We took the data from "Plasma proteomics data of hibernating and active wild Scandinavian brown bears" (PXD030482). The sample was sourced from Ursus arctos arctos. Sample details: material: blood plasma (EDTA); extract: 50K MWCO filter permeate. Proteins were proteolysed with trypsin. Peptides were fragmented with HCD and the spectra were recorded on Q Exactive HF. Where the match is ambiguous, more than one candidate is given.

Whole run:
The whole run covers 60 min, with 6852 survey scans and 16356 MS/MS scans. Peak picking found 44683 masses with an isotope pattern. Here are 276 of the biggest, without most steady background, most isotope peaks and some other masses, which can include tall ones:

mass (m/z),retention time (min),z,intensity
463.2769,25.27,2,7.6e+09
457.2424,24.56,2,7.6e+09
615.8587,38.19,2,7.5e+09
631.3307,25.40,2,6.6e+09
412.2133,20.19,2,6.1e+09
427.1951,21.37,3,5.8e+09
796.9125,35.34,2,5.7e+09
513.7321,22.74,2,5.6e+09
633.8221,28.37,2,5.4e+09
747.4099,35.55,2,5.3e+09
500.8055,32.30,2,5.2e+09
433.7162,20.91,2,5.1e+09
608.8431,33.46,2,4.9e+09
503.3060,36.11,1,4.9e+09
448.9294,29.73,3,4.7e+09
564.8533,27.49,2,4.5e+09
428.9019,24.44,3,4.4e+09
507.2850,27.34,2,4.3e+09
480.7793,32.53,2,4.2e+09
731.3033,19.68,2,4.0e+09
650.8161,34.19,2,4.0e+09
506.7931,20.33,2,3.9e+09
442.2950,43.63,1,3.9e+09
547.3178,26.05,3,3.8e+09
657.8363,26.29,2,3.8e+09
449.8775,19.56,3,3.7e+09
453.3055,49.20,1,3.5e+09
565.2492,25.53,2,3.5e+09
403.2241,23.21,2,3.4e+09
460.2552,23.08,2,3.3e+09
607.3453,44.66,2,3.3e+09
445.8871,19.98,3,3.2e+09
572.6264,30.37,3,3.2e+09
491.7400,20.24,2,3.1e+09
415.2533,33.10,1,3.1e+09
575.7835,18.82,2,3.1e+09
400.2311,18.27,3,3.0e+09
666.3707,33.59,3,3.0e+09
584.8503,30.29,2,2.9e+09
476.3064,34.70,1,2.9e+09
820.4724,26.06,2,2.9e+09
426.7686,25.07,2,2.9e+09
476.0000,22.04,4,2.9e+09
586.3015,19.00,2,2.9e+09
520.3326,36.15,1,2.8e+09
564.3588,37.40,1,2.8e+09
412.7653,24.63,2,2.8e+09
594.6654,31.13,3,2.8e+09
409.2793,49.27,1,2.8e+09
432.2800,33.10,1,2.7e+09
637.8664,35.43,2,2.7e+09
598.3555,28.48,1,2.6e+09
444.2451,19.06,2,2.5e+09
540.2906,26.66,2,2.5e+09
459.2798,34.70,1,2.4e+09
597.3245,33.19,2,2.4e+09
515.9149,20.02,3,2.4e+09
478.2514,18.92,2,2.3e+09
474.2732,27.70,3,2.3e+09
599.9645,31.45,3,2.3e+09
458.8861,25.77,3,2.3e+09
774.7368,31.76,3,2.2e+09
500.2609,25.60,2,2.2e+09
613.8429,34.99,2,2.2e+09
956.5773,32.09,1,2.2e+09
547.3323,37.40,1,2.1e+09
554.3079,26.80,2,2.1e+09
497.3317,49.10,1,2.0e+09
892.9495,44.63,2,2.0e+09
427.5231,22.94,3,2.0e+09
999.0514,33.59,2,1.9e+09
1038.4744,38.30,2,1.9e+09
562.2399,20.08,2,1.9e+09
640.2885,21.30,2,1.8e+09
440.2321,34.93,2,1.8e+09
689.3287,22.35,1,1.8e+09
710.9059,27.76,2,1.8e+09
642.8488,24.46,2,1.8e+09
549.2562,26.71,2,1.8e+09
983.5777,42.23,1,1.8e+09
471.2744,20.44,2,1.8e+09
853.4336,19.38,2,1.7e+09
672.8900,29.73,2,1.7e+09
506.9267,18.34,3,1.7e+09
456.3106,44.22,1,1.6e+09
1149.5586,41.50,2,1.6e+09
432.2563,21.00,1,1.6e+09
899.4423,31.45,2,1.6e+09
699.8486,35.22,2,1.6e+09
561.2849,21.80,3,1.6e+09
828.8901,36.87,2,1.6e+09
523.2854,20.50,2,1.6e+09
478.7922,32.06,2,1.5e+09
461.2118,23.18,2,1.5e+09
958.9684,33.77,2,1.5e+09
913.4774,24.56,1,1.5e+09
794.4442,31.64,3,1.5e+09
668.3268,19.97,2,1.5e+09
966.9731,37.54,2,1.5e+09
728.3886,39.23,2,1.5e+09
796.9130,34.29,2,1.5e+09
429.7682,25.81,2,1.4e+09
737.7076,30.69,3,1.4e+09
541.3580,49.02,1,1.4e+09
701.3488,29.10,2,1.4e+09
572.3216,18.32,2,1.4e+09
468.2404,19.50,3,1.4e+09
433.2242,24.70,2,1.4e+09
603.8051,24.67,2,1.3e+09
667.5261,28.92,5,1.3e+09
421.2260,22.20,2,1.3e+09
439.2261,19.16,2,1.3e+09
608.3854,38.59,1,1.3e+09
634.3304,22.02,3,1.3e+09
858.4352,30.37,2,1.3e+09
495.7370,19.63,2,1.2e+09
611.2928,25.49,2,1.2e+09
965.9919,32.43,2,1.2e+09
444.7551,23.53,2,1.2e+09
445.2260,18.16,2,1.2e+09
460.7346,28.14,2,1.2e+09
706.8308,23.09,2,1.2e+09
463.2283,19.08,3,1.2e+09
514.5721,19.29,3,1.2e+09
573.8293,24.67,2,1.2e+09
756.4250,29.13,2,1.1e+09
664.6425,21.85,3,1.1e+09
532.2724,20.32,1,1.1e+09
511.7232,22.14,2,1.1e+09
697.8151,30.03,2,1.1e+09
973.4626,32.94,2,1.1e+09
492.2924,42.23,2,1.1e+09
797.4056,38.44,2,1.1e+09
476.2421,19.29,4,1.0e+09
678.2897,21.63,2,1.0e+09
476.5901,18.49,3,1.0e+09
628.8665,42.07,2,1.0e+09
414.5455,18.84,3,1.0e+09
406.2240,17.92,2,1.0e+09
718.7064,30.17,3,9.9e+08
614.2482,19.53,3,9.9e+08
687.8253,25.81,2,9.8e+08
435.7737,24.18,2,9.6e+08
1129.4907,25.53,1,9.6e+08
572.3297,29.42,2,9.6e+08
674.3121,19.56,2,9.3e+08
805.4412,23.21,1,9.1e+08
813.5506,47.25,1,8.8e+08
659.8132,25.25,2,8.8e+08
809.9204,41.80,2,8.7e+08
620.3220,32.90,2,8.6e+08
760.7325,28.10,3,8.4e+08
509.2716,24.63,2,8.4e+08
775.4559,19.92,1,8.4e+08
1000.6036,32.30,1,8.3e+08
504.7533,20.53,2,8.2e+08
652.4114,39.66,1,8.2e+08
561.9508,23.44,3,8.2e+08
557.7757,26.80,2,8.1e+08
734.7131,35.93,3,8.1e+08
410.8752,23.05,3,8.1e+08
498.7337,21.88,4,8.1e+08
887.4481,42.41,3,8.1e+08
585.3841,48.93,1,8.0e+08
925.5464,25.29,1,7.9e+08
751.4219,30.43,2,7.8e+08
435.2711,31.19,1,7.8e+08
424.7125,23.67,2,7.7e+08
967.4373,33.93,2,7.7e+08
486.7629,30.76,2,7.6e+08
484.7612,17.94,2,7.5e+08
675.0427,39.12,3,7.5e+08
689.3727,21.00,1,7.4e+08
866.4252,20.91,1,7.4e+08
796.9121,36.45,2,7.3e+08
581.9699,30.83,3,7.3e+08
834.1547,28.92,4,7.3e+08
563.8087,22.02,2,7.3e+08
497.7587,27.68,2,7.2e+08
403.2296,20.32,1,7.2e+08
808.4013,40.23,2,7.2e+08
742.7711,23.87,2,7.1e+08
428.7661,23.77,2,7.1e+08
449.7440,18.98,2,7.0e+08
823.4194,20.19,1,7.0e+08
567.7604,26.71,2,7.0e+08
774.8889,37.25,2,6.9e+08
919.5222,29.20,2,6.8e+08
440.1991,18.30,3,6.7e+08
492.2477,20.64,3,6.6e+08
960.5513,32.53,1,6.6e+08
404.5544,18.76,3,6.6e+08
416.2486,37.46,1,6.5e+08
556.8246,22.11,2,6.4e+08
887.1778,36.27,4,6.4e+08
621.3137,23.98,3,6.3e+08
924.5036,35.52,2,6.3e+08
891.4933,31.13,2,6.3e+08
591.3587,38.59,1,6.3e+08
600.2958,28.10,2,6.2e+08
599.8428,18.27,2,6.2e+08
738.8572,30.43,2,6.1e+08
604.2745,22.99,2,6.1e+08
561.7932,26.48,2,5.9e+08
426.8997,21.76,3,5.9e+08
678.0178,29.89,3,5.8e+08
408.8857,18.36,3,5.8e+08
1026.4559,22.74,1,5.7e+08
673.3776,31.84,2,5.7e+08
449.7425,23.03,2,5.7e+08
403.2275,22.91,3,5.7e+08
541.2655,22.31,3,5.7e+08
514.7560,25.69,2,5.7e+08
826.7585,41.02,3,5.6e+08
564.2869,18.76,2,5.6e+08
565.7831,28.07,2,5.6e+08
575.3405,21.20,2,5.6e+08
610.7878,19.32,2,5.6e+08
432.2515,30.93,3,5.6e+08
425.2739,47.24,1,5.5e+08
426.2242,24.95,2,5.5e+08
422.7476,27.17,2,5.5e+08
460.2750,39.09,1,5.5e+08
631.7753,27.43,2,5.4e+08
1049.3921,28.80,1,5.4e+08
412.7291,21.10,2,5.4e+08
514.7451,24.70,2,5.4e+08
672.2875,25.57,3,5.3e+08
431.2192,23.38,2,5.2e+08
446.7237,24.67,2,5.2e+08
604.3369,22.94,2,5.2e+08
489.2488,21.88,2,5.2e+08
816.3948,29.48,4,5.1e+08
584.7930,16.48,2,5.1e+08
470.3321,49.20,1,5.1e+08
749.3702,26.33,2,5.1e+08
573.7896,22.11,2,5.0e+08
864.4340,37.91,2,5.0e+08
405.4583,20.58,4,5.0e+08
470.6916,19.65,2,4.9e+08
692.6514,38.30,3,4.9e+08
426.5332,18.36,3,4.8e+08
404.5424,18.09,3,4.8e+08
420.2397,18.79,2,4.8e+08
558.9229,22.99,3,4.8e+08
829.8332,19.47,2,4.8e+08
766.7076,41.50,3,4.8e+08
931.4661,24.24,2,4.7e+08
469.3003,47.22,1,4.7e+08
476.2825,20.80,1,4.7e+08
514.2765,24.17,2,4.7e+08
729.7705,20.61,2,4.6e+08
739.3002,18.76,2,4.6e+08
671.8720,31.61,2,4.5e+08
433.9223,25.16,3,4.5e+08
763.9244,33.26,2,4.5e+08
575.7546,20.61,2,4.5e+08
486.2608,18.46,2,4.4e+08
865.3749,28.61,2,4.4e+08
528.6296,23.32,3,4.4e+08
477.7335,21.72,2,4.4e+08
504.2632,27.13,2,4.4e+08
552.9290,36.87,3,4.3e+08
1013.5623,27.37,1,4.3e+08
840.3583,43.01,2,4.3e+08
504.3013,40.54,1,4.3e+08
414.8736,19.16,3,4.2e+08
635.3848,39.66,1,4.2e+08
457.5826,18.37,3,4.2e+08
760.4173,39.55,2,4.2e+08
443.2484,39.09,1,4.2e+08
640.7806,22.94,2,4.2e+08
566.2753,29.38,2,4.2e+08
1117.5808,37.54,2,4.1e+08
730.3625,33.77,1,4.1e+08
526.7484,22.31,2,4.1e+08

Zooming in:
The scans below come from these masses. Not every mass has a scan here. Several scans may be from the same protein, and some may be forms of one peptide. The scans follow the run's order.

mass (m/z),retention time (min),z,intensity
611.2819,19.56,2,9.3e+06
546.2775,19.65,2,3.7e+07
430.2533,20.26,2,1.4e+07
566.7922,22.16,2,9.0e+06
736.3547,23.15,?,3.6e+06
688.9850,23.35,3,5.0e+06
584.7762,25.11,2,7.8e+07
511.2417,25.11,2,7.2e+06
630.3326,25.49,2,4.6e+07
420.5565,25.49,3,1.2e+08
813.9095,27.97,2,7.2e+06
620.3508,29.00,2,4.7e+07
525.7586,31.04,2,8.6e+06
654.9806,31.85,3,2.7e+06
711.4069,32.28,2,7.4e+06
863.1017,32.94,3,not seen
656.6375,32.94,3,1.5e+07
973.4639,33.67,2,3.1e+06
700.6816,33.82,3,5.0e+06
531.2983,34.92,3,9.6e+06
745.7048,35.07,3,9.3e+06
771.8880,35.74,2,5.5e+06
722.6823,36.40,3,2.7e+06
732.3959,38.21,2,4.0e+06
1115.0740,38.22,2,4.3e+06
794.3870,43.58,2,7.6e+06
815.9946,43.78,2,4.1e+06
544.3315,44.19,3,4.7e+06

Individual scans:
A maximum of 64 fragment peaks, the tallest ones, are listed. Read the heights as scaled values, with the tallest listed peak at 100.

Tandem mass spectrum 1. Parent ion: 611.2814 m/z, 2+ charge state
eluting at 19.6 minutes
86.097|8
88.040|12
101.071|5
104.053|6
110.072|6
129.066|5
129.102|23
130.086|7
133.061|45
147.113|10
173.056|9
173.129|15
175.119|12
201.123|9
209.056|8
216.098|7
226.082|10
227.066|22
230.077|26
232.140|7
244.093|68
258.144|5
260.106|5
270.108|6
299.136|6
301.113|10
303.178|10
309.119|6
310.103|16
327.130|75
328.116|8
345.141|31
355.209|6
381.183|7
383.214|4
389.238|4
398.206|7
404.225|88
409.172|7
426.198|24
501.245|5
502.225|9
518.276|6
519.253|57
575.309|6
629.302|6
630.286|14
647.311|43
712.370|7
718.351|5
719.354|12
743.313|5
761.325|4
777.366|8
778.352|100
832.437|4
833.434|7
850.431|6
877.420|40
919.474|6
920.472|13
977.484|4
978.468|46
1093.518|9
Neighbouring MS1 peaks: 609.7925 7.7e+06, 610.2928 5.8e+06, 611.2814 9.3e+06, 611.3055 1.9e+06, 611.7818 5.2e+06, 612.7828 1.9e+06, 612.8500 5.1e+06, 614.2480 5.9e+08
Explained peaks:
ion	m/z
a1	88.040
immonium Q	101.071
immonium M	104.053
int AG	129.066
int TV-CO	173.129
y1	175.119
int TV	201.123
a2	216.098
b2-H2O	226.082
b2-NH3	227.066
y2	232.140
b2	244.093
int MQ	260.106
y3	303.178
b3-H2O	327.130
b3-NH3	328.116
b3	345.141
y4	404.225
b4-H2O	426.198
y5-H2O	501.245
y5-NH3	502.225
y5	519.253
y6-H2O	629.302
y6-NH3	630.286
y6	647.311
y7-NH3	761.325
y7	778.352
y8	877.420
y9	978.468
Potential peptides: {"DQTVMQN[+0.9840]TAGR": "confident"}
Protein: Serotransferrin (TF, A0A452RUE7, Ursus americanus)

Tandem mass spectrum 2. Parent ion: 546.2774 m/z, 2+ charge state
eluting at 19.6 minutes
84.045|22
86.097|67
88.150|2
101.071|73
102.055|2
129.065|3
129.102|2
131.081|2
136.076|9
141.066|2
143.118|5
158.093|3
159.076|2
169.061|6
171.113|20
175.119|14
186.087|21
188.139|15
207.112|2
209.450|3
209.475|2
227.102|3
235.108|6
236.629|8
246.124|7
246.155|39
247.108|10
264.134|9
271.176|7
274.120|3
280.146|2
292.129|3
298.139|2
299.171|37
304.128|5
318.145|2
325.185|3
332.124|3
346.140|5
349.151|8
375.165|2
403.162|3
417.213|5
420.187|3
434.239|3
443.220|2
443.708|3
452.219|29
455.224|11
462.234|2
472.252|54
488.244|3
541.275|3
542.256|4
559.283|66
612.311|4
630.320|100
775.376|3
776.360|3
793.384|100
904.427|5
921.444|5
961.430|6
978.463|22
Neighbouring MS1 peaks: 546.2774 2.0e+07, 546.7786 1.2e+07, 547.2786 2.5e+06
Explained peaks:
ion	m/z
immonium E-H2O	84.045
immonium L/I	86.097
immonium Q	101.071
immonium E	102.055
int AS-CO	131.081
immonium Y	136.076
int AS-H2O	141.066
a2	143.118
y1-NH3	158.093
int AS	159.076
b2	171.113
y1	175.119
int GQ	186.087
int YA-CO	207.112
int PE	227.102
int YA	235.108
y2	246.155
int QY-CO	264.134
a3	271.176
y5^2	280.146
int QY	292.129
int PEA	298.139
b3	299.171
int GQY	349.151
int GQYA	420.187
a4	434.239
y8-H2O^2	452.219
y4-NH3	455.224
b4	462.234
y4	472.252
y5-H2O	541.275
y5-NH3	542.256
y5	559.283
y6-H2O	612.311
y6	630.320
y7-H2O	775.376
y7-NH3	776.360
y7	793.384
y8	921.444
y9-NH3	961.430
y9	978.463
Potential peptides: {"LGQYASPEAR": "confident"}
Protein: Complement C4-A isoform X1 (C4A, A0A8M1H0V4, Ursus maritimus)

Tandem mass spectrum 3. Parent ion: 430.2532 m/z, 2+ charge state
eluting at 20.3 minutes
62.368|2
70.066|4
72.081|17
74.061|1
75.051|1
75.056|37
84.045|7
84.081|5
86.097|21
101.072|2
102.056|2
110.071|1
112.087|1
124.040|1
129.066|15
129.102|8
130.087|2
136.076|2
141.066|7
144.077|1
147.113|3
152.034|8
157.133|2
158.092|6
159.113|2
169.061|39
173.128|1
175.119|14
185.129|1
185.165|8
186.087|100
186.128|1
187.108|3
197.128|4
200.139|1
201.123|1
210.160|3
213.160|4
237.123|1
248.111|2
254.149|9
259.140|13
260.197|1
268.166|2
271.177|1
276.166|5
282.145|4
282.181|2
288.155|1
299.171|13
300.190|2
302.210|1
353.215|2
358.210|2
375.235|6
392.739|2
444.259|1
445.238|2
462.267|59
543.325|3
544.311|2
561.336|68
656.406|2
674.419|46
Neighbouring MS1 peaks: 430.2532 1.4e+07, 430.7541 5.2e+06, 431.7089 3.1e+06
Explained peaks:
ion	m/z
immonium V	72.081
immonium T	74.061
immonium Q-NH3	84.045
immonium L/I	86.097
immonium Q	101.072
immonium R-NH3	112.087
a2	158.092
int VS-CO	159.113
b2-NH3	169.061
int VT-CO	173.128
y1	175.119
int IV-CO	185.165
b2	186.087
int VS	187.108
int VT	201.123
int IV	213.160
y2-NH3	259.140
a3	271.177
y2	276.166
b3-NH3	282.145
int IVS-H2O	282.181
int SVT	288.155
b3	299.171
int IVS	300.190
y3-NH3	358.210
y3	375.235
y7-H2O^2	392.739
y4-H2O	444.259
y4-NH3	445.238
y4	462.267
y5-H2O	543.325
y5-NH3	544.311
y5	561.336
y6-H2O	656.406
y6	674.419
Potential peptides: {"GQIVSVTR": "confident"}
Protein: Complement C4-A isoform X1 (C4A, A0A8M1H0V4, Ursus maritimus)

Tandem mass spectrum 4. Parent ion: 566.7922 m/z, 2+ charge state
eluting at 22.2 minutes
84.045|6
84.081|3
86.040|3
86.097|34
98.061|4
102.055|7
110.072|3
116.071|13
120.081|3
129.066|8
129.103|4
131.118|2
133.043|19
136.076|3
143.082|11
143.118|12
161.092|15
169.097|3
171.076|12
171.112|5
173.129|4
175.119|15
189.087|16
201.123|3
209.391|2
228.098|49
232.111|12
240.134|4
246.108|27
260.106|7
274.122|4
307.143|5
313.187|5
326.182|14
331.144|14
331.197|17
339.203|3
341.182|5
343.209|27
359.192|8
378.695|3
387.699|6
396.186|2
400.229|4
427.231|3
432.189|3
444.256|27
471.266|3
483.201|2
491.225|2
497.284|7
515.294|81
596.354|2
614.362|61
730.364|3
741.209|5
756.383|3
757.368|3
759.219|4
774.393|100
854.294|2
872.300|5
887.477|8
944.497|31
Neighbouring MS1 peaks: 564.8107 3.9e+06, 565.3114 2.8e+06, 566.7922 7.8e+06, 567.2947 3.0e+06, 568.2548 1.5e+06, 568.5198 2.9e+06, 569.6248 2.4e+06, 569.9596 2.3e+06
Explained peaks:
ion	m/z
immonium L/I	86.097
immonium C(cam)	133.043
int GL-CO	143.118
a2	161.092
int PA	169.097
b2-H2O	171.076
int GL	171.112
y1	175.119
b2	189.087
b3-H2O	228.098
int C[+57.0215]V-CO	232.111
b3	246.108
int C[+57.0215]V	260.106
int LC[+57.0215]	274.122
y3-NH3	326.182
int GLC[+57.0215]	331.144
a4	331.197
b4-H2O	341.182
y3	343.209
b4	359.192
y7-H2O^2	378.695
y7^2	387.699
y4-NH3	427.231
int TGLC[+57.0215]	432.189
y4	444.256
y5-H2O	497.284
y5	515.294
y6-H2O	596.354
y6	614.362
y7-H2O	756.383
y7-NH3	757.368
y7	774.393
y8	887.477
y9	944.497
Potential peptides: {"STGLC[+57.0215]VATPAR": "confident"}
Protein: Complement C4-A isoform X1 (C4A, A0A8M1H0V4, Ursus maritimus)

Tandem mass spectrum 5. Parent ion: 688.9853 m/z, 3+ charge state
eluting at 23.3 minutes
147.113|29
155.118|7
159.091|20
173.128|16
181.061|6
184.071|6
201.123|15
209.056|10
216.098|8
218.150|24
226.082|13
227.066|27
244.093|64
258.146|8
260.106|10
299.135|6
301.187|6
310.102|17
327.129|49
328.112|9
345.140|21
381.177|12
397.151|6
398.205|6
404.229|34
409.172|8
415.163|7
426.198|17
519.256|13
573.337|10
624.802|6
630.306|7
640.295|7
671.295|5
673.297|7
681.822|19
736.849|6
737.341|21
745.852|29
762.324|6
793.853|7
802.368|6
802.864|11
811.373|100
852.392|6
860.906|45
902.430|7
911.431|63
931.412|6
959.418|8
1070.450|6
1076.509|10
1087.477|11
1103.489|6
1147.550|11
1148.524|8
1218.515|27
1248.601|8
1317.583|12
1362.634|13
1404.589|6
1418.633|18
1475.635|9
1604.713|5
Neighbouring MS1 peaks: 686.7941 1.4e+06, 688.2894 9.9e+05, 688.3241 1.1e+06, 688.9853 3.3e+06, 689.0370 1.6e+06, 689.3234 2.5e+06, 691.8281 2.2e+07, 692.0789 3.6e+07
Against scan 1, this peptide measures about 843.39 Da heavier. Shared peaks include that scan's b2 and b3. Shifted by that mass: scan 1's y5 to 1362.634 (y12 here).
Explained peaks:
ion	m/z
y1	147.113
immonium W	159.091
y2-NH3	201.123
a2	216.098
y2	218.150
b2-H2O	226.082
b2-NH3	227.066
b2	244.093
int MQ	260.106
b3-H2O	327.129
b3-NH3	328.112
b3	345.140
y3	404.229
b4-H2O	426.198
y4	519.256
y11^2	624.802
y12^2	681.822
y13-H2O^2	736.849
y13-NH3^2	737.341
y13^2	745.852
y14-H2O^2	802.368
y14-NH3^2	802.864
y14^2	811.373
y15-NH3^2	852.392
y15^2	860.906
y16-H2O^2	902.430
y16^2	911.431
y9	1076.509
y10	1147.550
y11	1248.601
y12	1362.634
y14-NH3	1604.713
Potential peptides: {"DQTVMQNTAGRNTEDWAK": "confident"}
Protein: Serotransferrin (TF, A0A452RUE7, Ursus americanus)

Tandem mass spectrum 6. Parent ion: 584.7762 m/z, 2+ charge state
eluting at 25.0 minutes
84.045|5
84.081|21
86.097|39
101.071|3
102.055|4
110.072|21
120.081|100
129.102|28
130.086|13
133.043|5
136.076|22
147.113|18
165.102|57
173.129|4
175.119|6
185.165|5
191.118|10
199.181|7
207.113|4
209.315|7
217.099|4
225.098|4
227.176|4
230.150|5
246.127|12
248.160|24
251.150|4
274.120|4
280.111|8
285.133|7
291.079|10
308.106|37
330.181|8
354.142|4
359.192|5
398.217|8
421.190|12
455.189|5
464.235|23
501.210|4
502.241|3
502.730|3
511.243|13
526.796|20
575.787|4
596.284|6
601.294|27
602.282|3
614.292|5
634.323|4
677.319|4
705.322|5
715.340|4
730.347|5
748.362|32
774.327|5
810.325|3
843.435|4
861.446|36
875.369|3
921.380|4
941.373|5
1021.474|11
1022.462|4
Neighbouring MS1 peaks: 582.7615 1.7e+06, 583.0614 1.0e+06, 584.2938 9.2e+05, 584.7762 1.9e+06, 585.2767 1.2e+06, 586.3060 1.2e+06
Explained peaks:
ion	m/z
immonium E-H2O	84.045
immonium K-NH3	84.081
immonium L/I	86.097
immonium E	102.055
immonium H	110.072
immonium F	120.081
y1-H2O	129.102
y1-NH3	130.086
immonium C(cam)	133.043
y1	147.113
int HS	225.098
y2-H2O	230.150
int C[+57.0215]L-CO	246.127
y2	248.160
int C[+57.0215]L	274.120
a2	280.111
int FH	285.133
b2	308.106
int HSE	354.142
y3-H2O	359.192
int LFH	398.217
b3	421.190
int HSET	455.189
y4	464.235
int FHSE	501.210
y8-H2O^2	502.241
y8-NH3^2	502.730
y8^2	511.243
y5	601.294
a5	677.319
b5	705.322
y6-H2O	730.347
y6	748.362
y7-H2O	843.435
y7	861.446
y8	1021.474
Potential peptides: {"FC[+57.0215]LFHSETK": "confident"}
Protein: Serotransferrin (TF, A0A452RUE7, Ursus americanus)

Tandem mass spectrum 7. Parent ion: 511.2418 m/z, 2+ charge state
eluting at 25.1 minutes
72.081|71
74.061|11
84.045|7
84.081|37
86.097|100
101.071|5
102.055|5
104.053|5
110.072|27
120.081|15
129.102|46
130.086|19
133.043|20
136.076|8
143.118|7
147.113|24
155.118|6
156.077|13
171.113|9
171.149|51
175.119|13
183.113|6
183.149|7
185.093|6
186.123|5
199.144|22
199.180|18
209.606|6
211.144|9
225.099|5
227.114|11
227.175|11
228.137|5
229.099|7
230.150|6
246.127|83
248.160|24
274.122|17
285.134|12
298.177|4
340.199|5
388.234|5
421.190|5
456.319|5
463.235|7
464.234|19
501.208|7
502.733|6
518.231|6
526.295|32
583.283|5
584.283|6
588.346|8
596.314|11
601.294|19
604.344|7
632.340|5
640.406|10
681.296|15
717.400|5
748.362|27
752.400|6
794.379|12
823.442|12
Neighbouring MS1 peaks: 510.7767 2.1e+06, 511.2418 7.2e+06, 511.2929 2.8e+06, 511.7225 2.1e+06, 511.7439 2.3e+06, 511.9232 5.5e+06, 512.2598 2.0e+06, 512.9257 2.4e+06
Against scan 6, this peptide measures about 147.07 Da lighter. The two peak together, so the shorter may have broken off the longer in the ion source. The peaks in common include that scan's y1, y2, y4, y5 and y6. Moved by the same mass: that scan's b3 to 274.122 (b2 here).
Explained peaks:
ion	m/z
immonium T	74.061
immonium E-H2O	84.045
immonium K-NH3	84.081
immonium L/I	86.097
immonium E	102.055
immonium H	110.072
immonium F	120.081
y1-H2O	129.102
y1-NH3	130.086
a1	133.043
y1	147.113
int HS	225.099
y2-H2O	230.150
a2	246.127
y2	248.160
b2	274.122
int FH	285.134
b3	421.190
y4	464.234
int FHSE	501.208
p-NH3^2	502.733
y5-H2O	583.283
y5	601.294
y6	748.362
Potential peptides: {"C[+57.0215]LFHSETK": "confident"}
Protein: Serotransferrin (TF, A0A452RUE7, Ursus americanus)

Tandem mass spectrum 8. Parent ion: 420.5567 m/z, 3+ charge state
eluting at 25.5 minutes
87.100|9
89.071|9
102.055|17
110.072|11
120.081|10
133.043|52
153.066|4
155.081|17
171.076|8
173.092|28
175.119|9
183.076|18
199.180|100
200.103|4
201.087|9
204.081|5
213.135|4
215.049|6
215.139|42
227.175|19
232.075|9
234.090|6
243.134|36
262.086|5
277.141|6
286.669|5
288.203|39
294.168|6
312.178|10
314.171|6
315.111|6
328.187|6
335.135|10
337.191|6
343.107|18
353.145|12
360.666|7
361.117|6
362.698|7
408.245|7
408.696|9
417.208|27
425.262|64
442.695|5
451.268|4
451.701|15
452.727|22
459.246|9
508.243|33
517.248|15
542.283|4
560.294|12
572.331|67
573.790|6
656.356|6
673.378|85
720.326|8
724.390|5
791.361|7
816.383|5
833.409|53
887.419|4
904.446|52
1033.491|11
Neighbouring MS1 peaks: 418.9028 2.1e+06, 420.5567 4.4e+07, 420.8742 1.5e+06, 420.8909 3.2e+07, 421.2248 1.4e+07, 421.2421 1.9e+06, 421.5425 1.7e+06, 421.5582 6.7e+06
Explained peaks:
ion	m/z
immonium E	102.055
immonium H	110.072
immonium F	120.081
immonium C(cam)	133.043
int EA-CO	173.092
int EA-H2O	183.076
a2	199.180
int EA	201.087
int AC[+57.0215]-CO	204.081
y3^2	213.135
int LE-CO	215.139
b2	227.175
int AC[+57.0215]	232.075
int C[+57.0215]T-CO	234.090
int LE	243.134
int C[+57.0215]T	262.086
y4^2	286.669
y2	288.203
int HR	294.168
int LEA	314.171
y5-H2O^2	328.187
y5^2	337.191
int EAC[+57.0215]-H2O	343.107
int EAC[+57.0215]	361.117
y6-NH3^2	408.696
y6^2	417.208
y3	425.262
y7^2	452.727
y8-H2O^2	508.243
y8^2	517.248
int TFHR	542.283
y4	572.331
y9^2	573.790
y5-NH3	656.356
y5	673.378
y6-NH3	816.383
y6	833.409
y7-NH3	887.419
y7	904.446
y8	1033.491
Potential peptides: {"LLEAC[+57.0215]TFHRL": "confident"}
Protein: Serotransferrin (TF, A0A452RUE7, Ursus americanus)

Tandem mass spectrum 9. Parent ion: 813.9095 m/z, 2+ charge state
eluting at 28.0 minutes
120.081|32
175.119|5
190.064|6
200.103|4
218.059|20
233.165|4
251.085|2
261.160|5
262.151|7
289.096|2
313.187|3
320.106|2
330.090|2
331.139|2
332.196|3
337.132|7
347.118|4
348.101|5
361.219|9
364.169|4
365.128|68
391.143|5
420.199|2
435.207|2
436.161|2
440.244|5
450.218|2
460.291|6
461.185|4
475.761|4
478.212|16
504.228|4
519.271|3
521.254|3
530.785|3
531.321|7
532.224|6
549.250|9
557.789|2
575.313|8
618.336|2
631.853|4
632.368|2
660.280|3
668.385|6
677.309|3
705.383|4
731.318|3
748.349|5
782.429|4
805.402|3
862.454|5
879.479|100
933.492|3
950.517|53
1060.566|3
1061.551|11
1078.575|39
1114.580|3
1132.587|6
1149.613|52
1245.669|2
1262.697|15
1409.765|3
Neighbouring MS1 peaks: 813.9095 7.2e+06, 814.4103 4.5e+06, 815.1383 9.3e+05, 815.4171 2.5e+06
Explained peaks:
ion	m/z
immonium F	120.081
y1	175.119
a2	190.064
int AQ	200.103
b2	218.059
int FL-CO	233.165
int CF	251.085
int FL	261.160
y2	262.151
int LAQ	313.187
int FLA	332.196
a3	337.132
b3-H2O	347.118
b3-NH3	348.101
y3	361.219
int CFL	364.169
b3	365.128
int APNH	420.199
int CFLA	435.207
y8^2	440.244
a4	450.218
y4	460.291
b4-NH3	461.185
y9^2	475.761
b4	478.212
int PNHAV	519.271
a5	521.254
y10-H2O^2	530.785
y5	531.321
b5-NH3	532.224
b5	549.250
y11^2	575.313
int PNHAVV	618.336
y12^2	631.853
b6-NH3	660.280
y6	668.385
b6	677.309
y13^2	705.383
b7-NH3	731.318
b7	748.349
y7	782.429
p-NH3^2	805.402
y8-NH3	862.454
y8	879.479
y9-NH3	933.492
y9	950.517
y10-H2O	1060.566
y10-NH3	1061.551
y10	1078.575
y11-NH3	1132.587
y11	1149.613
y12-NH3	1245.669
y12	1262.697
y13	1409.765
Potential peptides: {"NCFLAQAPNHAVVSR": "confident"}
Protein: Serotransferrin (TF, A0A452RUE7, Ursus americanus)

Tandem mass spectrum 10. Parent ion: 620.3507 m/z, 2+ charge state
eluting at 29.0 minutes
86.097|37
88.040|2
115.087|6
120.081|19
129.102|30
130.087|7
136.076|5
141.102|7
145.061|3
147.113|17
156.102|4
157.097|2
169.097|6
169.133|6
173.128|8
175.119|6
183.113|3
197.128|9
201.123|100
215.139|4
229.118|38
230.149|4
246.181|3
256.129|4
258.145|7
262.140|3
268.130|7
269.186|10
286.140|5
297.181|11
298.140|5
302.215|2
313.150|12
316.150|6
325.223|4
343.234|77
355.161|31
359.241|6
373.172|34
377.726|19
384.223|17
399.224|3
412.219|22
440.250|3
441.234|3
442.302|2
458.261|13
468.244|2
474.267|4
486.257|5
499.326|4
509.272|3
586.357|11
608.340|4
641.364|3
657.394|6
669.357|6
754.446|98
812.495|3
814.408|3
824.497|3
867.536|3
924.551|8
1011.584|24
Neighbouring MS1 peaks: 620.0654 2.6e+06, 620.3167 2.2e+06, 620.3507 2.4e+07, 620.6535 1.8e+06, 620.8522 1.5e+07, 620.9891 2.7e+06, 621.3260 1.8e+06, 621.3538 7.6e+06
Explained peaks:
ion	m/z
immonium L/I	86.097
a1	88.040
y1-H2O	129.102
y1-NH3	130.087
int PA-CO	141.102
int SG	145.061
y1	147.113
int GV	157.097
int PA	169.097
int VP-CO	169.133
int VP	197.128
a2	201.123
b2	229.118
y2	246.181
int PAS	256.129
int ISG	258.145
b3-H2O	298.140
int PASG	313.150
b3	316.150
y3-H2O	325.223
y3	343.234
b4-H2O	355.161
b4	373.172
y8^2	377.726
int PASGV	412.219
y4	442.302
a5	458.261
b5-H2O	468.244
b5	486.257
y5	499.326
int PASGVP	509.272
y6	586.357
y7	657.394
y8	754.446
y9	867.536
y10	924.551
y11	1011.584
Potential peptides: {"DISGLPASGVPVK": "confident"}
Protein: Complement C4-A isoform X1 (C4A, A0A8M1H0V4, Ursus maritimus)

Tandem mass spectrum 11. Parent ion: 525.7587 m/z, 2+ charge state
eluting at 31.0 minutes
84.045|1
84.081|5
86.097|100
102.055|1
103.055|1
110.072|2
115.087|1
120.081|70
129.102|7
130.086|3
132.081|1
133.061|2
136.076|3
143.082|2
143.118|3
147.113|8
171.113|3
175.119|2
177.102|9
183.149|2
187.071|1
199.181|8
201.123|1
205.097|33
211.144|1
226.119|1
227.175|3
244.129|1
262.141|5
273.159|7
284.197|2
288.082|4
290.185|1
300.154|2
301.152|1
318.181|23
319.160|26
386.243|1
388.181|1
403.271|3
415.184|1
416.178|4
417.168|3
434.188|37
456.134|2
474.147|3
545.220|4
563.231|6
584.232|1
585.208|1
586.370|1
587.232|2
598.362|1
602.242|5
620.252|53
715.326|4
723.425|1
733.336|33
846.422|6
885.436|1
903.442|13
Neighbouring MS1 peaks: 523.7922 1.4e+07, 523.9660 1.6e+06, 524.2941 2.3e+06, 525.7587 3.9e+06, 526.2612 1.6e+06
Explained peaks:
ion	m/z
immonium E-H2O	84.045
immonium K-NH3	84.081
immonium L/I	86.097
immonium E	102.055
immonium F	120.081
y1-H2O	129.102
y1-NH3	130.086
int GL-CO	143.118
y1	147.113
int GL	171.113
a2	177.102
int GE	187.071
int LL-CO	199.181
b2	205.097
int LL	227.175
y2-H2O	244.129
y2	262.141
int GLL	284.197
int N[+0.9840]GD	288.082
a3	290.185
int LGE	300.154
y3-H2O	301.152
b3	318.181
y3	319.160
int LGEN[+0.9840]	415.184
y4-H2O	416.178
y4	434.188
y5-H2O	545.220
y5	563.231
y6-H2O	602.242
y6	620.252
b7-NH3	715.326
y7	733.336
y8	846.422
y9-H2O	885.436
y9	903.442
Potential peptides: {"FGLLGEN[+0.9840]GDK": "confident"}
Protein: Complement C4-A isoform X1 (C4A, A0A8M1H0V4, Ursus maritimus)

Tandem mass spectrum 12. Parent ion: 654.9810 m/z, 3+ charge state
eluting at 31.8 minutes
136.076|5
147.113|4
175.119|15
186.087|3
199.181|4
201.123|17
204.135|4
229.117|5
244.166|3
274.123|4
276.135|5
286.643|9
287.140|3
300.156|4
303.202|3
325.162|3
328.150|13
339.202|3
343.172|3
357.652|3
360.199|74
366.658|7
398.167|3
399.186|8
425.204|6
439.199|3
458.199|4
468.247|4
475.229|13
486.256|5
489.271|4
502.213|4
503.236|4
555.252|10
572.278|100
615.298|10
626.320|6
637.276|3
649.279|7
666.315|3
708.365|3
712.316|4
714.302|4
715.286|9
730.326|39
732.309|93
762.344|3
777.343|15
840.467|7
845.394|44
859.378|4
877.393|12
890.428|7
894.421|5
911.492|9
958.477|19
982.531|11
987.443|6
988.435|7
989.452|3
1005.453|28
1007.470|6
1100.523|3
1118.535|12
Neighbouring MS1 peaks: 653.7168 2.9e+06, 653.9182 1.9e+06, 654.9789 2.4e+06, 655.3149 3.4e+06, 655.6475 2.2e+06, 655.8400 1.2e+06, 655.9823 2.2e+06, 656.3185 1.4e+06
Explained peaks:
ion	m/z
y1	175.119
int GQ	186.087
int LC[+57.0215]	274.123
y5^2	286.643
b3-NH3	339.202
y3-NH3	343.172
y6-H2O^2	357.652
y3	360.199
y6^2	366.658
int PDGQ	398.167
y4-NH3	458.199
b4-NH3	468.247
y4	475.229
int KEED	502.213
y5-NH3	555.252
y5	572.278
b6-NH3	712.316
y6-H2O	714.302
y6-NH3	715.286
y6	732.309
y7	845.394
b7-NH3	859.378
y8	958.477
b8-H2O	987.443
b8-NH3	988.435
b8	1005.453
b9-H2O	1100.523
b9	1118.535
Potential peptides: {"NLKEEDFELLC[+57.0215]PDGQR": "probable"}
Protein: Serotransferrin (TF, A0A452RUE7, Ursus americanus)

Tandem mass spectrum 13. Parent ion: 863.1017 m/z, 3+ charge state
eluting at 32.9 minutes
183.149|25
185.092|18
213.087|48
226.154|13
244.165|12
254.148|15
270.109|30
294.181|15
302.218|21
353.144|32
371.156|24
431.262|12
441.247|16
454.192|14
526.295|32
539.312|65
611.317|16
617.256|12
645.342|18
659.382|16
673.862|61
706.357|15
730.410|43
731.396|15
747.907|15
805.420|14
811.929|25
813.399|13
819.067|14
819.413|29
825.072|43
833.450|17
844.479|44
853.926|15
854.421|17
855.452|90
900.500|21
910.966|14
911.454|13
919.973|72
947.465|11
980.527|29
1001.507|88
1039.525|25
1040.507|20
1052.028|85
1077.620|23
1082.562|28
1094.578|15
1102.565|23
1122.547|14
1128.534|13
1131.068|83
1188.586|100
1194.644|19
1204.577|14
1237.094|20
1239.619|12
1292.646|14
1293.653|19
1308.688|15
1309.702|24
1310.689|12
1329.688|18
Explained peaks:
ion	m/z
a2	183.149
int PD-CO	185.092
int PD	213.087
int PDG	270.109
int PDGT	371.156
y9^2	539.312
y11^2	645.342
y6	659.382
y12^2	673.862
y13^2	730.410
y14^2	811.929
y22^3	825.072
y15^2	855.452
y16-H2O^2	910.966
y16-NH3^2	911.454
y16^2	919.973
y17^2	1001.507
b19-H2O^2	1040.507
y18^2	1052.028
y9	1077.620
y19^2	1102.565
y20-NH3^2	1122.547
y20^2	1131.068
y21^2	1188.586
y22^2	1237.094
p^2	1293.653
y12-NH3	1329.688
Potential peptides: {"LPDGTTYESYLGPDYVRAVSNLR as its M+1 isotope": "confident"}
Protein: Serotransferrin (TF, A0A452RUE7, Ursus americanus)

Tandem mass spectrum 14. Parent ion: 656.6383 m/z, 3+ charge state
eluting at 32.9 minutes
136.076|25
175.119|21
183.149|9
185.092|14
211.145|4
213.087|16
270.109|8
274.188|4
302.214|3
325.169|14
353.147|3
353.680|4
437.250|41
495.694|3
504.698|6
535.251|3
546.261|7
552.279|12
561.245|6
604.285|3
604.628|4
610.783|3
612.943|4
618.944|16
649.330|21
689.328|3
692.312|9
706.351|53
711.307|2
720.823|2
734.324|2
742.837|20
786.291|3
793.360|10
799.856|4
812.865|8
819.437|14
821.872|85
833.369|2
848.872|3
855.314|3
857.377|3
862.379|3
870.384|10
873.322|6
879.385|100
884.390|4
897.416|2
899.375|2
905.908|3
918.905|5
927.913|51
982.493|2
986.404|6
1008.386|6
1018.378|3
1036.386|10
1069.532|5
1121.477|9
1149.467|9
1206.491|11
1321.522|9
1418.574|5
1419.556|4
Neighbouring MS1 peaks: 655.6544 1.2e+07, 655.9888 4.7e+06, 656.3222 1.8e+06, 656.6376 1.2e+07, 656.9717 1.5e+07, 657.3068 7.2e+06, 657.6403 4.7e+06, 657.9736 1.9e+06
Explained peaks:
ion	m/z
immonium Y	136.076
y1	175.119
a2	183.149
int PD-CO	185.092
b2	211.145
int PD	213.087
int PDG	270.109
y2	274.188
y5^2	325.169
y6^2	353.680
y3	437.250
y4-NH3	535.251
y4	552.279
y10^2	610.783
y16^3	618.944
y5	649.330
y6-NH3	689.328
y11^2	692.312
y6	706.351
y12-NH3^2	734.324
y12^2	742.837
y13^2	793.360
y14-H2O^2	812.865
y7	819.437
y14^2	821.872
y15-H2O^2	870.384
y15^2	879.385
b8	899.375
y16-H2O^2	918.905
y16^2	927.913
y8	982.493
b9	986.404
y9	1069.532
a10	1121.477
b10	1149.467
Potential peptides: {"LPDGTTYESYLGPDYVR with a sodium ion in place of a proton (+21.982 Da) (unlocalised)": "probable"}
Protein: Serotransferrin (TF, A0A452RUE7, Ursus americanus)

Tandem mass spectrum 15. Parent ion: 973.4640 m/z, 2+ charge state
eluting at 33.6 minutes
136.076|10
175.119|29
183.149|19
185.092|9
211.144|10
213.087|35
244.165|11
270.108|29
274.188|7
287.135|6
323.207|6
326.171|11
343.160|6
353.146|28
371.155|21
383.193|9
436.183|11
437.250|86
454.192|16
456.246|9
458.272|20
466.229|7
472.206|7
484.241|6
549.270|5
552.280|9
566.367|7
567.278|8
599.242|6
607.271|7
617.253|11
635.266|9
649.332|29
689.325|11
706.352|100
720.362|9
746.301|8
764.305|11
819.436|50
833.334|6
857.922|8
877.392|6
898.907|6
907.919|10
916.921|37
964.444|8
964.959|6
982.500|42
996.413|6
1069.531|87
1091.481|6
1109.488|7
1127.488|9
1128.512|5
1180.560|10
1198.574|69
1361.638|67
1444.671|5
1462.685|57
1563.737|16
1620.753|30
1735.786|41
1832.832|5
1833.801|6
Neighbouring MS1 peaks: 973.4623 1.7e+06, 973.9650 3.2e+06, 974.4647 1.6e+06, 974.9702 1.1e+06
Relative to scan 14, this peptide measures about 21.98 Da lighter. Shared peaks include scan 14's y2, y3, y4, y5, y6, y7, y8 and y9. Moved by the same mass, divided by the ion's charge: that scan's b8 to 877.392, b10 to 1127.488, y16^2 to 916.921.
Explained peaks:
ion	m/z
immonium Y	136.076
y1	175.119
a2	183.149
int PD-CO	185.092
b2	211.144
int PD	213.087
int PDG	270.108
y2	274.188
b3	326.171
int PDGT	371.155
b4	383.193
y3	437.250
a5	456.246
b5-H2O	466.229
int PDGTT	472.206
b5	484.241
y4	552.280
b6-H2O	567.278
int PDGTTY	635.266
y5	649.332
y6-NH3	689.325
y6	706.352
y7	819.436
b8	877.392
y16-H2O^2	907.919
y16^2	916.921
p-NH3^2	964.959
y8	982.500
y9	1069.531
b10-H2O	1109.488
b10	1127.488
y10-H2O	1180.560
y10	1198.574
y11	1361.638
y12-H2O	1444.671
y12	1462.685
y13	1563.737
y14	1620.753
y15	1735.786
y16	1832.832
Potential peptides: {"LPDGTTYESYLGPDYVR": "confident"}
Protein: Serotransferrin (TF, A0A452RUE7, Ursus americanus)

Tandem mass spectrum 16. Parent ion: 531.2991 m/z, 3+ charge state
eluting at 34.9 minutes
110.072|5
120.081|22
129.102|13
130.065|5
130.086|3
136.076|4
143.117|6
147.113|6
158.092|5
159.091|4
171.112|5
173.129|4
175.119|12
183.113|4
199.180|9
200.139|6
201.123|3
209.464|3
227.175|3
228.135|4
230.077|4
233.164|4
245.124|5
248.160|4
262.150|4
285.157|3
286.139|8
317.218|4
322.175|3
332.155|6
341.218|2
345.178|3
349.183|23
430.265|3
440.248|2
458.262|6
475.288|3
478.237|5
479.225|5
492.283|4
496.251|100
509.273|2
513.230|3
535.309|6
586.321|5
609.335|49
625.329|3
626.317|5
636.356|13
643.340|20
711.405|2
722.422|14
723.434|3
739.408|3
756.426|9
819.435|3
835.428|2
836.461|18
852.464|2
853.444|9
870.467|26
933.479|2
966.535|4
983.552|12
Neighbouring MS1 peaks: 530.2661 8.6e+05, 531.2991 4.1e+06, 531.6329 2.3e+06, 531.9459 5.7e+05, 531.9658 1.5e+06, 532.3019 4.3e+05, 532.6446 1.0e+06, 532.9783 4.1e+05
Explained peaks:
ion	m/z
immonium F	120.081
int GL-CO	143.117
y1-NH3	158.092
int GL	171.112
y1	175.119
int LL-CO	199.180
int LN-CO	200.139
int LL	227.175
int LN	228.135
y2-NH3	245.124
y2	262.150
int GLN	285.157
b6^2	322.175
y3-NH3	332.155
int LNL	341.218
b3	345.178
y3	349.183
a4	430.265
b4-H2O	440.248
b4	458.262
y4-H2O	478.237
y4-NH3	479.225
b9^2	492.283
y4	496.251
b5	586.321
y5	609.335
b6-H2O	625.329
b6-NH3	626.317
b6	643.340
y6	722.422
b7	756.426
y7-NH3	819.435
y7	836.461
b8-H2O	852.464
b8-NH3	853.444
b8	870.467
b9-NH3	966.535
b9	983.552
Potential peptides: {"KTDIQGLNLLFSSR": "confident"}
Protein: Complement C4-A isoform X1 (C4A, A0A8M1H0V4, Ursus maritimus)

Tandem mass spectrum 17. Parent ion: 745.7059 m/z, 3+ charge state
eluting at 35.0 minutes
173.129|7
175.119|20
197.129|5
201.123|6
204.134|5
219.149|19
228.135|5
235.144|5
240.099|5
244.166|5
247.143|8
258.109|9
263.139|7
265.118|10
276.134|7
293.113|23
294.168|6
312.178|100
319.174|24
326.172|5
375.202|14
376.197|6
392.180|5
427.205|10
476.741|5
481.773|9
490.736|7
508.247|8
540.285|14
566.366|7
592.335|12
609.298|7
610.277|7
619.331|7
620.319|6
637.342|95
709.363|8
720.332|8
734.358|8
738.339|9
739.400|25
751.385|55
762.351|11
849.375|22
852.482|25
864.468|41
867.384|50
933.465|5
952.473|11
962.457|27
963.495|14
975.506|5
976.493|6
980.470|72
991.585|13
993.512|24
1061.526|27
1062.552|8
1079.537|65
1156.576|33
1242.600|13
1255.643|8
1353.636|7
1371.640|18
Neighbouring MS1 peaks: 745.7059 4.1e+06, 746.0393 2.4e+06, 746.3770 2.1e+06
Explained peaks:
ion	m/z
y1	175.119
int LN	228.135
int VY-CO	235.144
b3-H2O	240.099
b3	258.109
int VY	263.139
int YE-CO	265.118
int YE	293.113
y2-H2O	294.168
y2	312.178
y5^2	319.174
int PLD	326.172
y6^2	376.197
int VYE	392.180
y3	427.205
b9^2	490.736
b5	508.247
y4	540.285
b6	609.298
y5-H2O	619.331
y5-NH3	620.319
y5	637.342
b7-H2O	720.332
y6-NH3	734.358
b7	738.339
y6	751.385
b8-H2O	849.375
y7	864.468
b8	867.384
a9	952.473
y8-H2O	975.506
y8-NH3	976.493
b9	980.470
y8	993.512
b10-H2O	1061.526
b10	1079.537
y9	1156.576
b11	1242.600
y10	1255.643
b12-H2O	1353.636
b12	1371.640
Potential peptides: {"EGAIHTEEIVYELNPLDHR": "confident"}
Protein: Complement C4-A isoform X1 (C4A, A0A8M1H0V4, Ursus maritimus)

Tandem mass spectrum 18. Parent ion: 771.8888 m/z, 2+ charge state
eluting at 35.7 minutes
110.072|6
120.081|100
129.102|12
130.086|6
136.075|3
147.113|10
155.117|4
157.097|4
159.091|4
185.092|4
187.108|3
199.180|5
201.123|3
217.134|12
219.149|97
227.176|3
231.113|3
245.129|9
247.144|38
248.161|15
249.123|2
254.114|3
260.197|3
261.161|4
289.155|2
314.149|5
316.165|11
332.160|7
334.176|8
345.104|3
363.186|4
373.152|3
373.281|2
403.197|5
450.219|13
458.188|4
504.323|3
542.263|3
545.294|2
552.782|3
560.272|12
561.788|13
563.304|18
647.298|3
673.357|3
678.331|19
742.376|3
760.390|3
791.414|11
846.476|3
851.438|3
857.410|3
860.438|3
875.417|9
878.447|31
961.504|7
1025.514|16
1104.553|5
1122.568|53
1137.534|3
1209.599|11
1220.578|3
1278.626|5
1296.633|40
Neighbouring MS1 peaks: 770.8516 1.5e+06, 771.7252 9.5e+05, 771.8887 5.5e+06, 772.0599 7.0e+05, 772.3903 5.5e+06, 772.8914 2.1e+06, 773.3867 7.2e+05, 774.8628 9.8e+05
Explained peaks:
ion	m/z
immonium F	120.081
y1-H2O	129.102
y1-NH3	130.086
y1	147.113
int SP-CO	157.097
int SP	185.092
int VS	187.108
int SL	201.123
int PF-CO	217.134
a2	219.149
int PF	245.129
b2	247.144
y2	248.161
int SPF-H2O	314.149
b3-H2O	316.165
int SPF	332.160
b3	334.176
y3	363.186
b4-H2O	403.197
y4	450.219
y5-H2O	545.294
y10-H2O^2	552.782
int PFSLD	560.272
y10^2	561.788
y5	563.304
int PFSLDL	673.357
y6	678.331
y7	791.414
y8-H2O	860.438
y8	878.447
y9	1025.514
y10-H2O	1104.553
y10	1122.568
y11	1209.599
y12-H2O	1278.626
y12	1296.633
Potential peptides: {"FVSSPFSLDLSDTK": "confident"}
Protein: Complement C4-A isoform X1 (C4A, A0A8M1H0V4, Ursus maritimus)

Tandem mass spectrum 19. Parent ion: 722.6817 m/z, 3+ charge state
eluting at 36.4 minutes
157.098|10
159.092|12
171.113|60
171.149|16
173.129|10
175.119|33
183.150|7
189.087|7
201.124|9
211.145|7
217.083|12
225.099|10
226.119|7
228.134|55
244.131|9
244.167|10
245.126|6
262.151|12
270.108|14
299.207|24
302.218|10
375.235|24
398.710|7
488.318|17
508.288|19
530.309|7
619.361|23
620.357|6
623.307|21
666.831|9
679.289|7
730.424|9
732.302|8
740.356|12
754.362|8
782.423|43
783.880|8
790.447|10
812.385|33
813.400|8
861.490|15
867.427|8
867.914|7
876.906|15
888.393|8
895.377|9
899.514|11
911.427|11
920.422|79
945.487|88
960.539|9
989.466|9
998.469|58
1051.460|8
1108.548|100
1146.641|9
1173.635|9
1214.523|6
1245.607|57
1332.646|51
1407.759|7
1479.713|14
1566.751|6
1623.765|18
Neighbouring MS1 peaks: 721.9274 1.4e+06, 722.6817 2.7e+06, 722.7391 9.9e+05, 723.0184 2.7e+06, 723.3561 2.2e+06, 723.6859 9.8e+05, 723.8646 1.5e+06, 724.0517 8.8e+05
Explained peaks:
ion	m/z
int VG	157.098
b2	171.113
int LS-CO	173.129
y1	175.119
int SE-CO	189.087
int LS	201.124
int SE	217.083
int SH	225.099
int GVS-H2O	226.119
b3	228.134
int GVS	244.131
y2-NH3	245.126
y2	262.151
y3	375.235
y4	488.318
y5	619.361
y9^2	623.307
y11^2	740.356
y6	782.423
y12^2	783.880
y13^2	812.385
y14^2	876.906
y15^2	920.422
y7	945.487
y17-H2O^2	989.466
y17^2	998.469
y8	1108.548
y9	1245.607
y10	1332.646
y11	1479.713
y12	1566.751
y13	1623.765
Potential peptides: {"AVGVSEGSFSHYYYMILSR": "confident"}
Protein: Complement C4-A isoform X1 (C4A, A0A8M1H0V4, Ursus maritimus)

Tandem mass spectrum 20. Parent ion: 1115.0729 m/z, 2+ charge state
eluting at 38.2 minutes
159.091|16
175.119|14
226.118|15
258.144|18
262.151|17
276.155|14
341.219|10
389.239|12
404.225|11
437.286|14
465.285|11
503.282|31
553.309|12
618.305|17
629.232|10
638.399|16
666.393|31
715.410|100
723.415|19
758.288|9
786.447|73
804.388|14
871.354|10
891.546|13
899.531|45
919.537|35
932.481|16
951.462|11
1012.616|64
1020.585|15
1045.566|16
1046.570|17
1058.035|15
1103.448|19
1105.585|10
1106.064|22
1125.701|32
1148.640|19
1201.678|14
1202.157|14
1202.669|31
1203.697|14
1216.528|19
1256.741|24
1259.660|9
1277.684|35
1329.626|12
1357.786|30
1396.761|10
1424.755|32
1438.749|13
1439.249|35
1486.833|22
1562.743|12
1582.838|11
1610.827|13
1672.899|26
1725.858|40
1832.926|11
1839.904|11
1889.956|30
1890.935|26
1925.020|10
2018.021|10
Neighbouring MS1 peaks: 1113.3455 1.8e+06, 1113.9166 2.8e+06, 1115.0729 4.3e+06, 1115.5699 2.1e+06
Explained peaks:
ion	m/z
y1	175.119
int PQ	226.118
y2	262.151
y4	404.225
int PQGC[+57.0215]GE	629.232
y7	715.410
y8	786.447
b8	871.354
y9	899.531
y10	1012.616
y20^2	1058.035
b10	1103.448
p-NH3^2	1106.064
y11	1125.701
b11	1216.528
y12	1256.741
b12	1329.626
y13	1357.786
y14	1486.833
y16	1672.899
y17	1832.926
y18	1889.956
y19	2018.021
Potential peptides: {"LPQGC[+57.0215]GEQ[+0.9840]TMILLAPTLAASR as its M+1 isotope": "probable"}
Protein: Complement C4-A isoform X1 (C4A, A0A8M1H0V4, Ursus maritimus)

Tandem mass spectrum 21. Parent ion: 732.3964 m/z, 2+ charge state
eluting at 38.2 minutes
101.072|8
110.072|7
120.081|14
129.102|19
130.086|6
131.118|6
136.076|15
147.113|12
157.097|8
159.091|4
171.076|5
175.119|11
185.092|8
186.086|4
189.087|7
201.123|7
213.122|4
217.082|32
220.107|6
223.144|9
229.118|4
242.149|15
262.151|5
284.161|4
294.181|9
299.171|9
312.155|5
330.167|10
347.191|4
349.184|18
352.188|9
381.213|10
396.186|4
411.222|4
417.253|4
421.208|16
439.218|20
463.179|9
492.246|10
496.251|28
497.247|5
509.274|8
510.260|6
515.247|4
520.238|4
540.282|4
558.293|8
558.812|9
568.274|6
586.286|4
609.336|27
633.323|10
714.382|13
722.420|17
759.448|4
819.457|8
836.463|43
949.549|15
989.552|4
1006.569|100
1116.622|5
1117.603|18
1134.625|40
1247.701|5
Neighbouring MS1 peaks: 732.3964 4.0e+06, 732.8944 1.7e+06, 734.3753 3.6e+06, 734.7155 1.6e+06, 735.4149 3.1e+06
Relative to scan 16, the neutral mass is about 128.10 Da lighter. Recurring here: that scan's y1, y2, y3, y4, y5, y6 and y7. Moved by the same mass: scan 16's b3 to 217.082 (b2 here), b4 to 330.167 (b3 here), b6 to 515.247 (b5 here).
Explained peaks:
ion	m/z
immonium Q	101.072
immonium F	120.081
y1	175.119
int QG	186.086
a2	189.087
int DI-CO	201.123
b2	217.082
int DI	229.118
int IQ	242.149
y2	262.151
int IQG	299.171
b3-H2O	312.155
b3	330.167
y3	349.184
y4	496.251
b5	515.247
y10-H2O^2	558.812
y5	609.336
y6	722.420
y7	836.463
y8	949.549
y9	1006.569
y10-H2O	1116.622
y10-NH3	1117.603
y10	1134.625
y11	1247.701
Potential peptides: {"TDIQGLNLLFSSR": "confident"}
Protein: Complement C4-A isoform X1 (C4A, A0A8M1H0V4, Ursus maritimus)

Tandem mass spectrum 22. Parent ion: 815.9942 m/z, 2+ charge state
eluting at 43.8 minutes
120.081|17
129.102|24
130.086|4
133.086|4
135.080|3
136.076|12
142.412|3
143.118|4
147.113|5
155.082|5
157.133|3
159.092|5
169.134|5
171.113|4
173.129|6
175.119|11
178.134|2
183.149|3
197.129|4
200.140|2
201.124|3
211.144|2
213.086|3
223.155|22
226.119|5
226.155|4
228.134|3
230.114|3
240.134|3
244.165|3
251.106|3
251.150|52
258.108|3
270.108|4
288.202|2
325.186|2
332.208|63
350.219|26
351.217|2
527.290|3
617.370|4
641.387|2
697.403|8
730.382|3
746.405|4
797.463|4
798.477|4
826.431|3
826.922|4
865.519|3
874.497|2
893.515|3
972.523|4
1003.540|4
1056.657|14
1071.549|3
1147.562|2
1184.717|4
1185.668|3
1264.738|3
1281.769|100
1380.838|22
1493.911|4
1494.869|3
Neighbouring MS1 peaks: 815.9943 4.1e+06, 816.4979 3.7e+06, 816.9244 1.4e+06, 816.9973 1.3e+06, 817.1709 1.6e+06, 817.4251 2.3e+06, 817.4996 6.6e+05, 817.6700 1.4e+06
Explained peaks:
ion	m/z
immonium F	120.081
int PG	155.082
int VP-CO	169.134
y1	175.119
int VP	197.129
a2	223.155
int PGA	226.119
b2	251.150
int VPGA	325.186
b3-H2O	332.208
b3	350.219
y12^2	641.387
y9	1056.657
y11	1184.717
y12-NH3	1264.738
y12	1281.769
y13	1380.838
y14	1493.911
Potential peptides: {"HLVPGAPFLLQALVR": "probable"}
Protein: Complement C4-A isoform X1 (C4A, A0A8M1H0V4, Ursus maritimus)

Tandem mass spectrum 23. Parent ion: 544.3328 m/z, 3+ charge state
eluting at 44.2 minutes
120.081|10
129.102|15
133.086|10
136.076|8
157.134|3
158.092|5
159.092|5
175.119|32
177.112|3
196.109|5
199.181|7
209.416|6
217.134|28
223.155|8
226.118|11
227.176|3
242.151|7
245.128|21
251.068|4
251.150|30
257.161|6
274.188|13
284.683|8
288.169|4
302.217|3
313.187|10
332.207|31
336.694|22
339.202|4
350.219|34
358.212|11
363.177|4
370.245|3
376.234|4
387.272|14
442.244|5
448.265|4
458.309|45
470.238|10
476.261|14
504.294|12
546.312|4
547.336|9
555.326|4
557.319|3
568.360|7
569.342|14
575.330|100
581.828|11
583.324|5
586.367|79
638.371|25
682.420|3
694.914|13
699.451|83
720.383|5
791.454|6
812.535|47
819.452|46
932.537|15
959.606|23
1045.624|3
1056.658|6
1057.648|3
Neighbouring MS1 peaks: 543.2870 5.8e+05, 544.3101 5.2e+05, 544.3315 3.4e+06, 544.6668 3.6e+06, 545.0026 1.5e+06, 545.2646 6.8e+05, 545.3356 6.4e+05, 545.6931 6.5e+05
Same neutral mass as scan 22, at another charge and at about the same time. The peaks in common include that scan's b2, b3, y1 and y9.
Explained peaks:
ion	m/z
immonium F	120.081
y1-NH3	158.092
y1	175.119
int LL-CO	199.181
int PF-CO	217.134
a2	223.155
int PGA	226.118
int LL	227.176
int LQ	242.151
int PF	245.128
b2	251.150
y2-NH3	257.161
y2	274.188
b6^2	288.169
int LQA	313.187
b3-H2O	332.207
b7^2	336.694
b3	350.219
int PFL	358.212
y3-NH3	370.245
y3	387.272
y4	458.309
int PGAPF	470.238
b5	504.294
a6	547.336
b6-H2O	557.319
y5-NH3	569.342
b6	575.330
int PGAPFL	583.324
y5	586.367
y6-NH3	682.420
y6	699.451
a8	791.454
y7	812.535
b8	819.452
b9	932.537
y8	959.606
b10	1045.624
y9	1056.658
Potential peptides: {"HLVPGAPFLLQALVR": "confident"}
Protein: Complement C4-A isoform X1 (C4A, A0A8M1H0V4, Ursus maritimus)

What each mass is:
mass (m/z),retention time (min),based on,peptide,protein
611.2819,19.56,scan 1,DQTVMQN[+0.9840]TAGR,Serotransferrin (A0A452RUE7)
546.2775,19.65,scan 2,LGQYASPEAR,C4A
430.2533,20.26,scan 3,GQIVSVTR,C4A
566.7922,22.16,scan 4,STGLC[+57.0215]VATPAR,C4A
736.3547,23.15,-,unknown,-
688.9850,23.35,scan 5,DQTVMQNTAGRNTEDWAK,Serotransferrin (A0A452RUE7)
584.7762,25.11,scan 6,FC[+57.0215]LFHSETK,Serotransferrin (A0A452RUE7)
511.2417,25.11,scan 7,C[+57.0215]LFHSETK,Serotransferrin (A0A452RUE7)
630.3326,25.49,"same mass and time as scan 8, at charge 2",LLEAC[+57.0215]TFHRL,Serotransferrin (A0A452RUE7)
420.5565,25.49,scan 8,LLEAC[+57.0215]TFHRL,Serotransferrin (A0A452RUE7)
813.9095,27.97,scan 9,NCFLAQAPNHAVVSR,Serotransferrin (A0A452RUE7)
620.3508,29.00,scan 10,DISGLPASGVPVK,C4A
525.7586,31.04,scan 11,FGLLGEN[+0.9840]GDK,C4A
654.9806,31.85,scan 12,NLKEEDFELLC[+57.0215]PDGQR,Serotransferrin (A0A452RUE7)
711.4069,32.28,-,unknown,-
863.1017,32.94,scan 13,LPDGTTYESYLGPDYVRAVSNLR as its M+1 isotope,Serotransferrin (A0A452RUE7)
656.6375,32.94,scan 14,LPDGTTYESYLGPDYVR + a sodium ion in place of a proton (+21.982 Da) (site open),Serotransferrin (A0A452RUE7)
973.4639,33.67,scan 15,LPDGTTYESYLGPDYVR,Serotransferrin (A0A452RUE7)
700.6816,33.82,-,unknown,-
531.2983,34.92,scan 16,KTDIQGLNLLFSSR,C4A
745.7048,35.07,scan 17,EGAIHTEEIVYELNPLDHR,C4A
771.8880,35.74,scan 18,FVSSPFSLDLSDTK,C4A
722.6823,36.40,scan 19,AVGVSEGSFSHYYYMILSR,C4A
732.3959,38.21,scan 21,TDIQGLNLLFSSR,C4A
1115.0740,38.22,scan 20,LPQGC[+57.0215]GEQ[+0.9840]TMILLAPTLAASR as its M+1 isotope,C4A
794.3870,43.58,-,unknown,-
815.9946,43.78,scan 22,HLVPGAPFLLQALVR,C4A
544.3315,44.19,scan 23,HLVPGAPFLLQALVR,C4A

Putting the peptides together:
- Scans 1, 5, 6, 7, 8, 9, 12, 13, 14 and 15: 9 peptides of Serotransferrin (TF, A0A452RUE7, Ursus americanus). These scans cover residues 565-598, 606-620, 649-657, 671-693 and 700-709 of its 709 residues.
- Scans 2, 3, 4, 10, 11, 16, 17, 18, 19, 20, 21, 22 and 23: 12 peptides of Complement C4-A isoform X1 (C4A, A0A8M1H0V4, Ursus maritimus). These scans cover residues 124-137, 283-292, 361-374, 376-403, 493-519, 689-698, 814-824, 934-952 and 1004-1024 of its 1742 residues.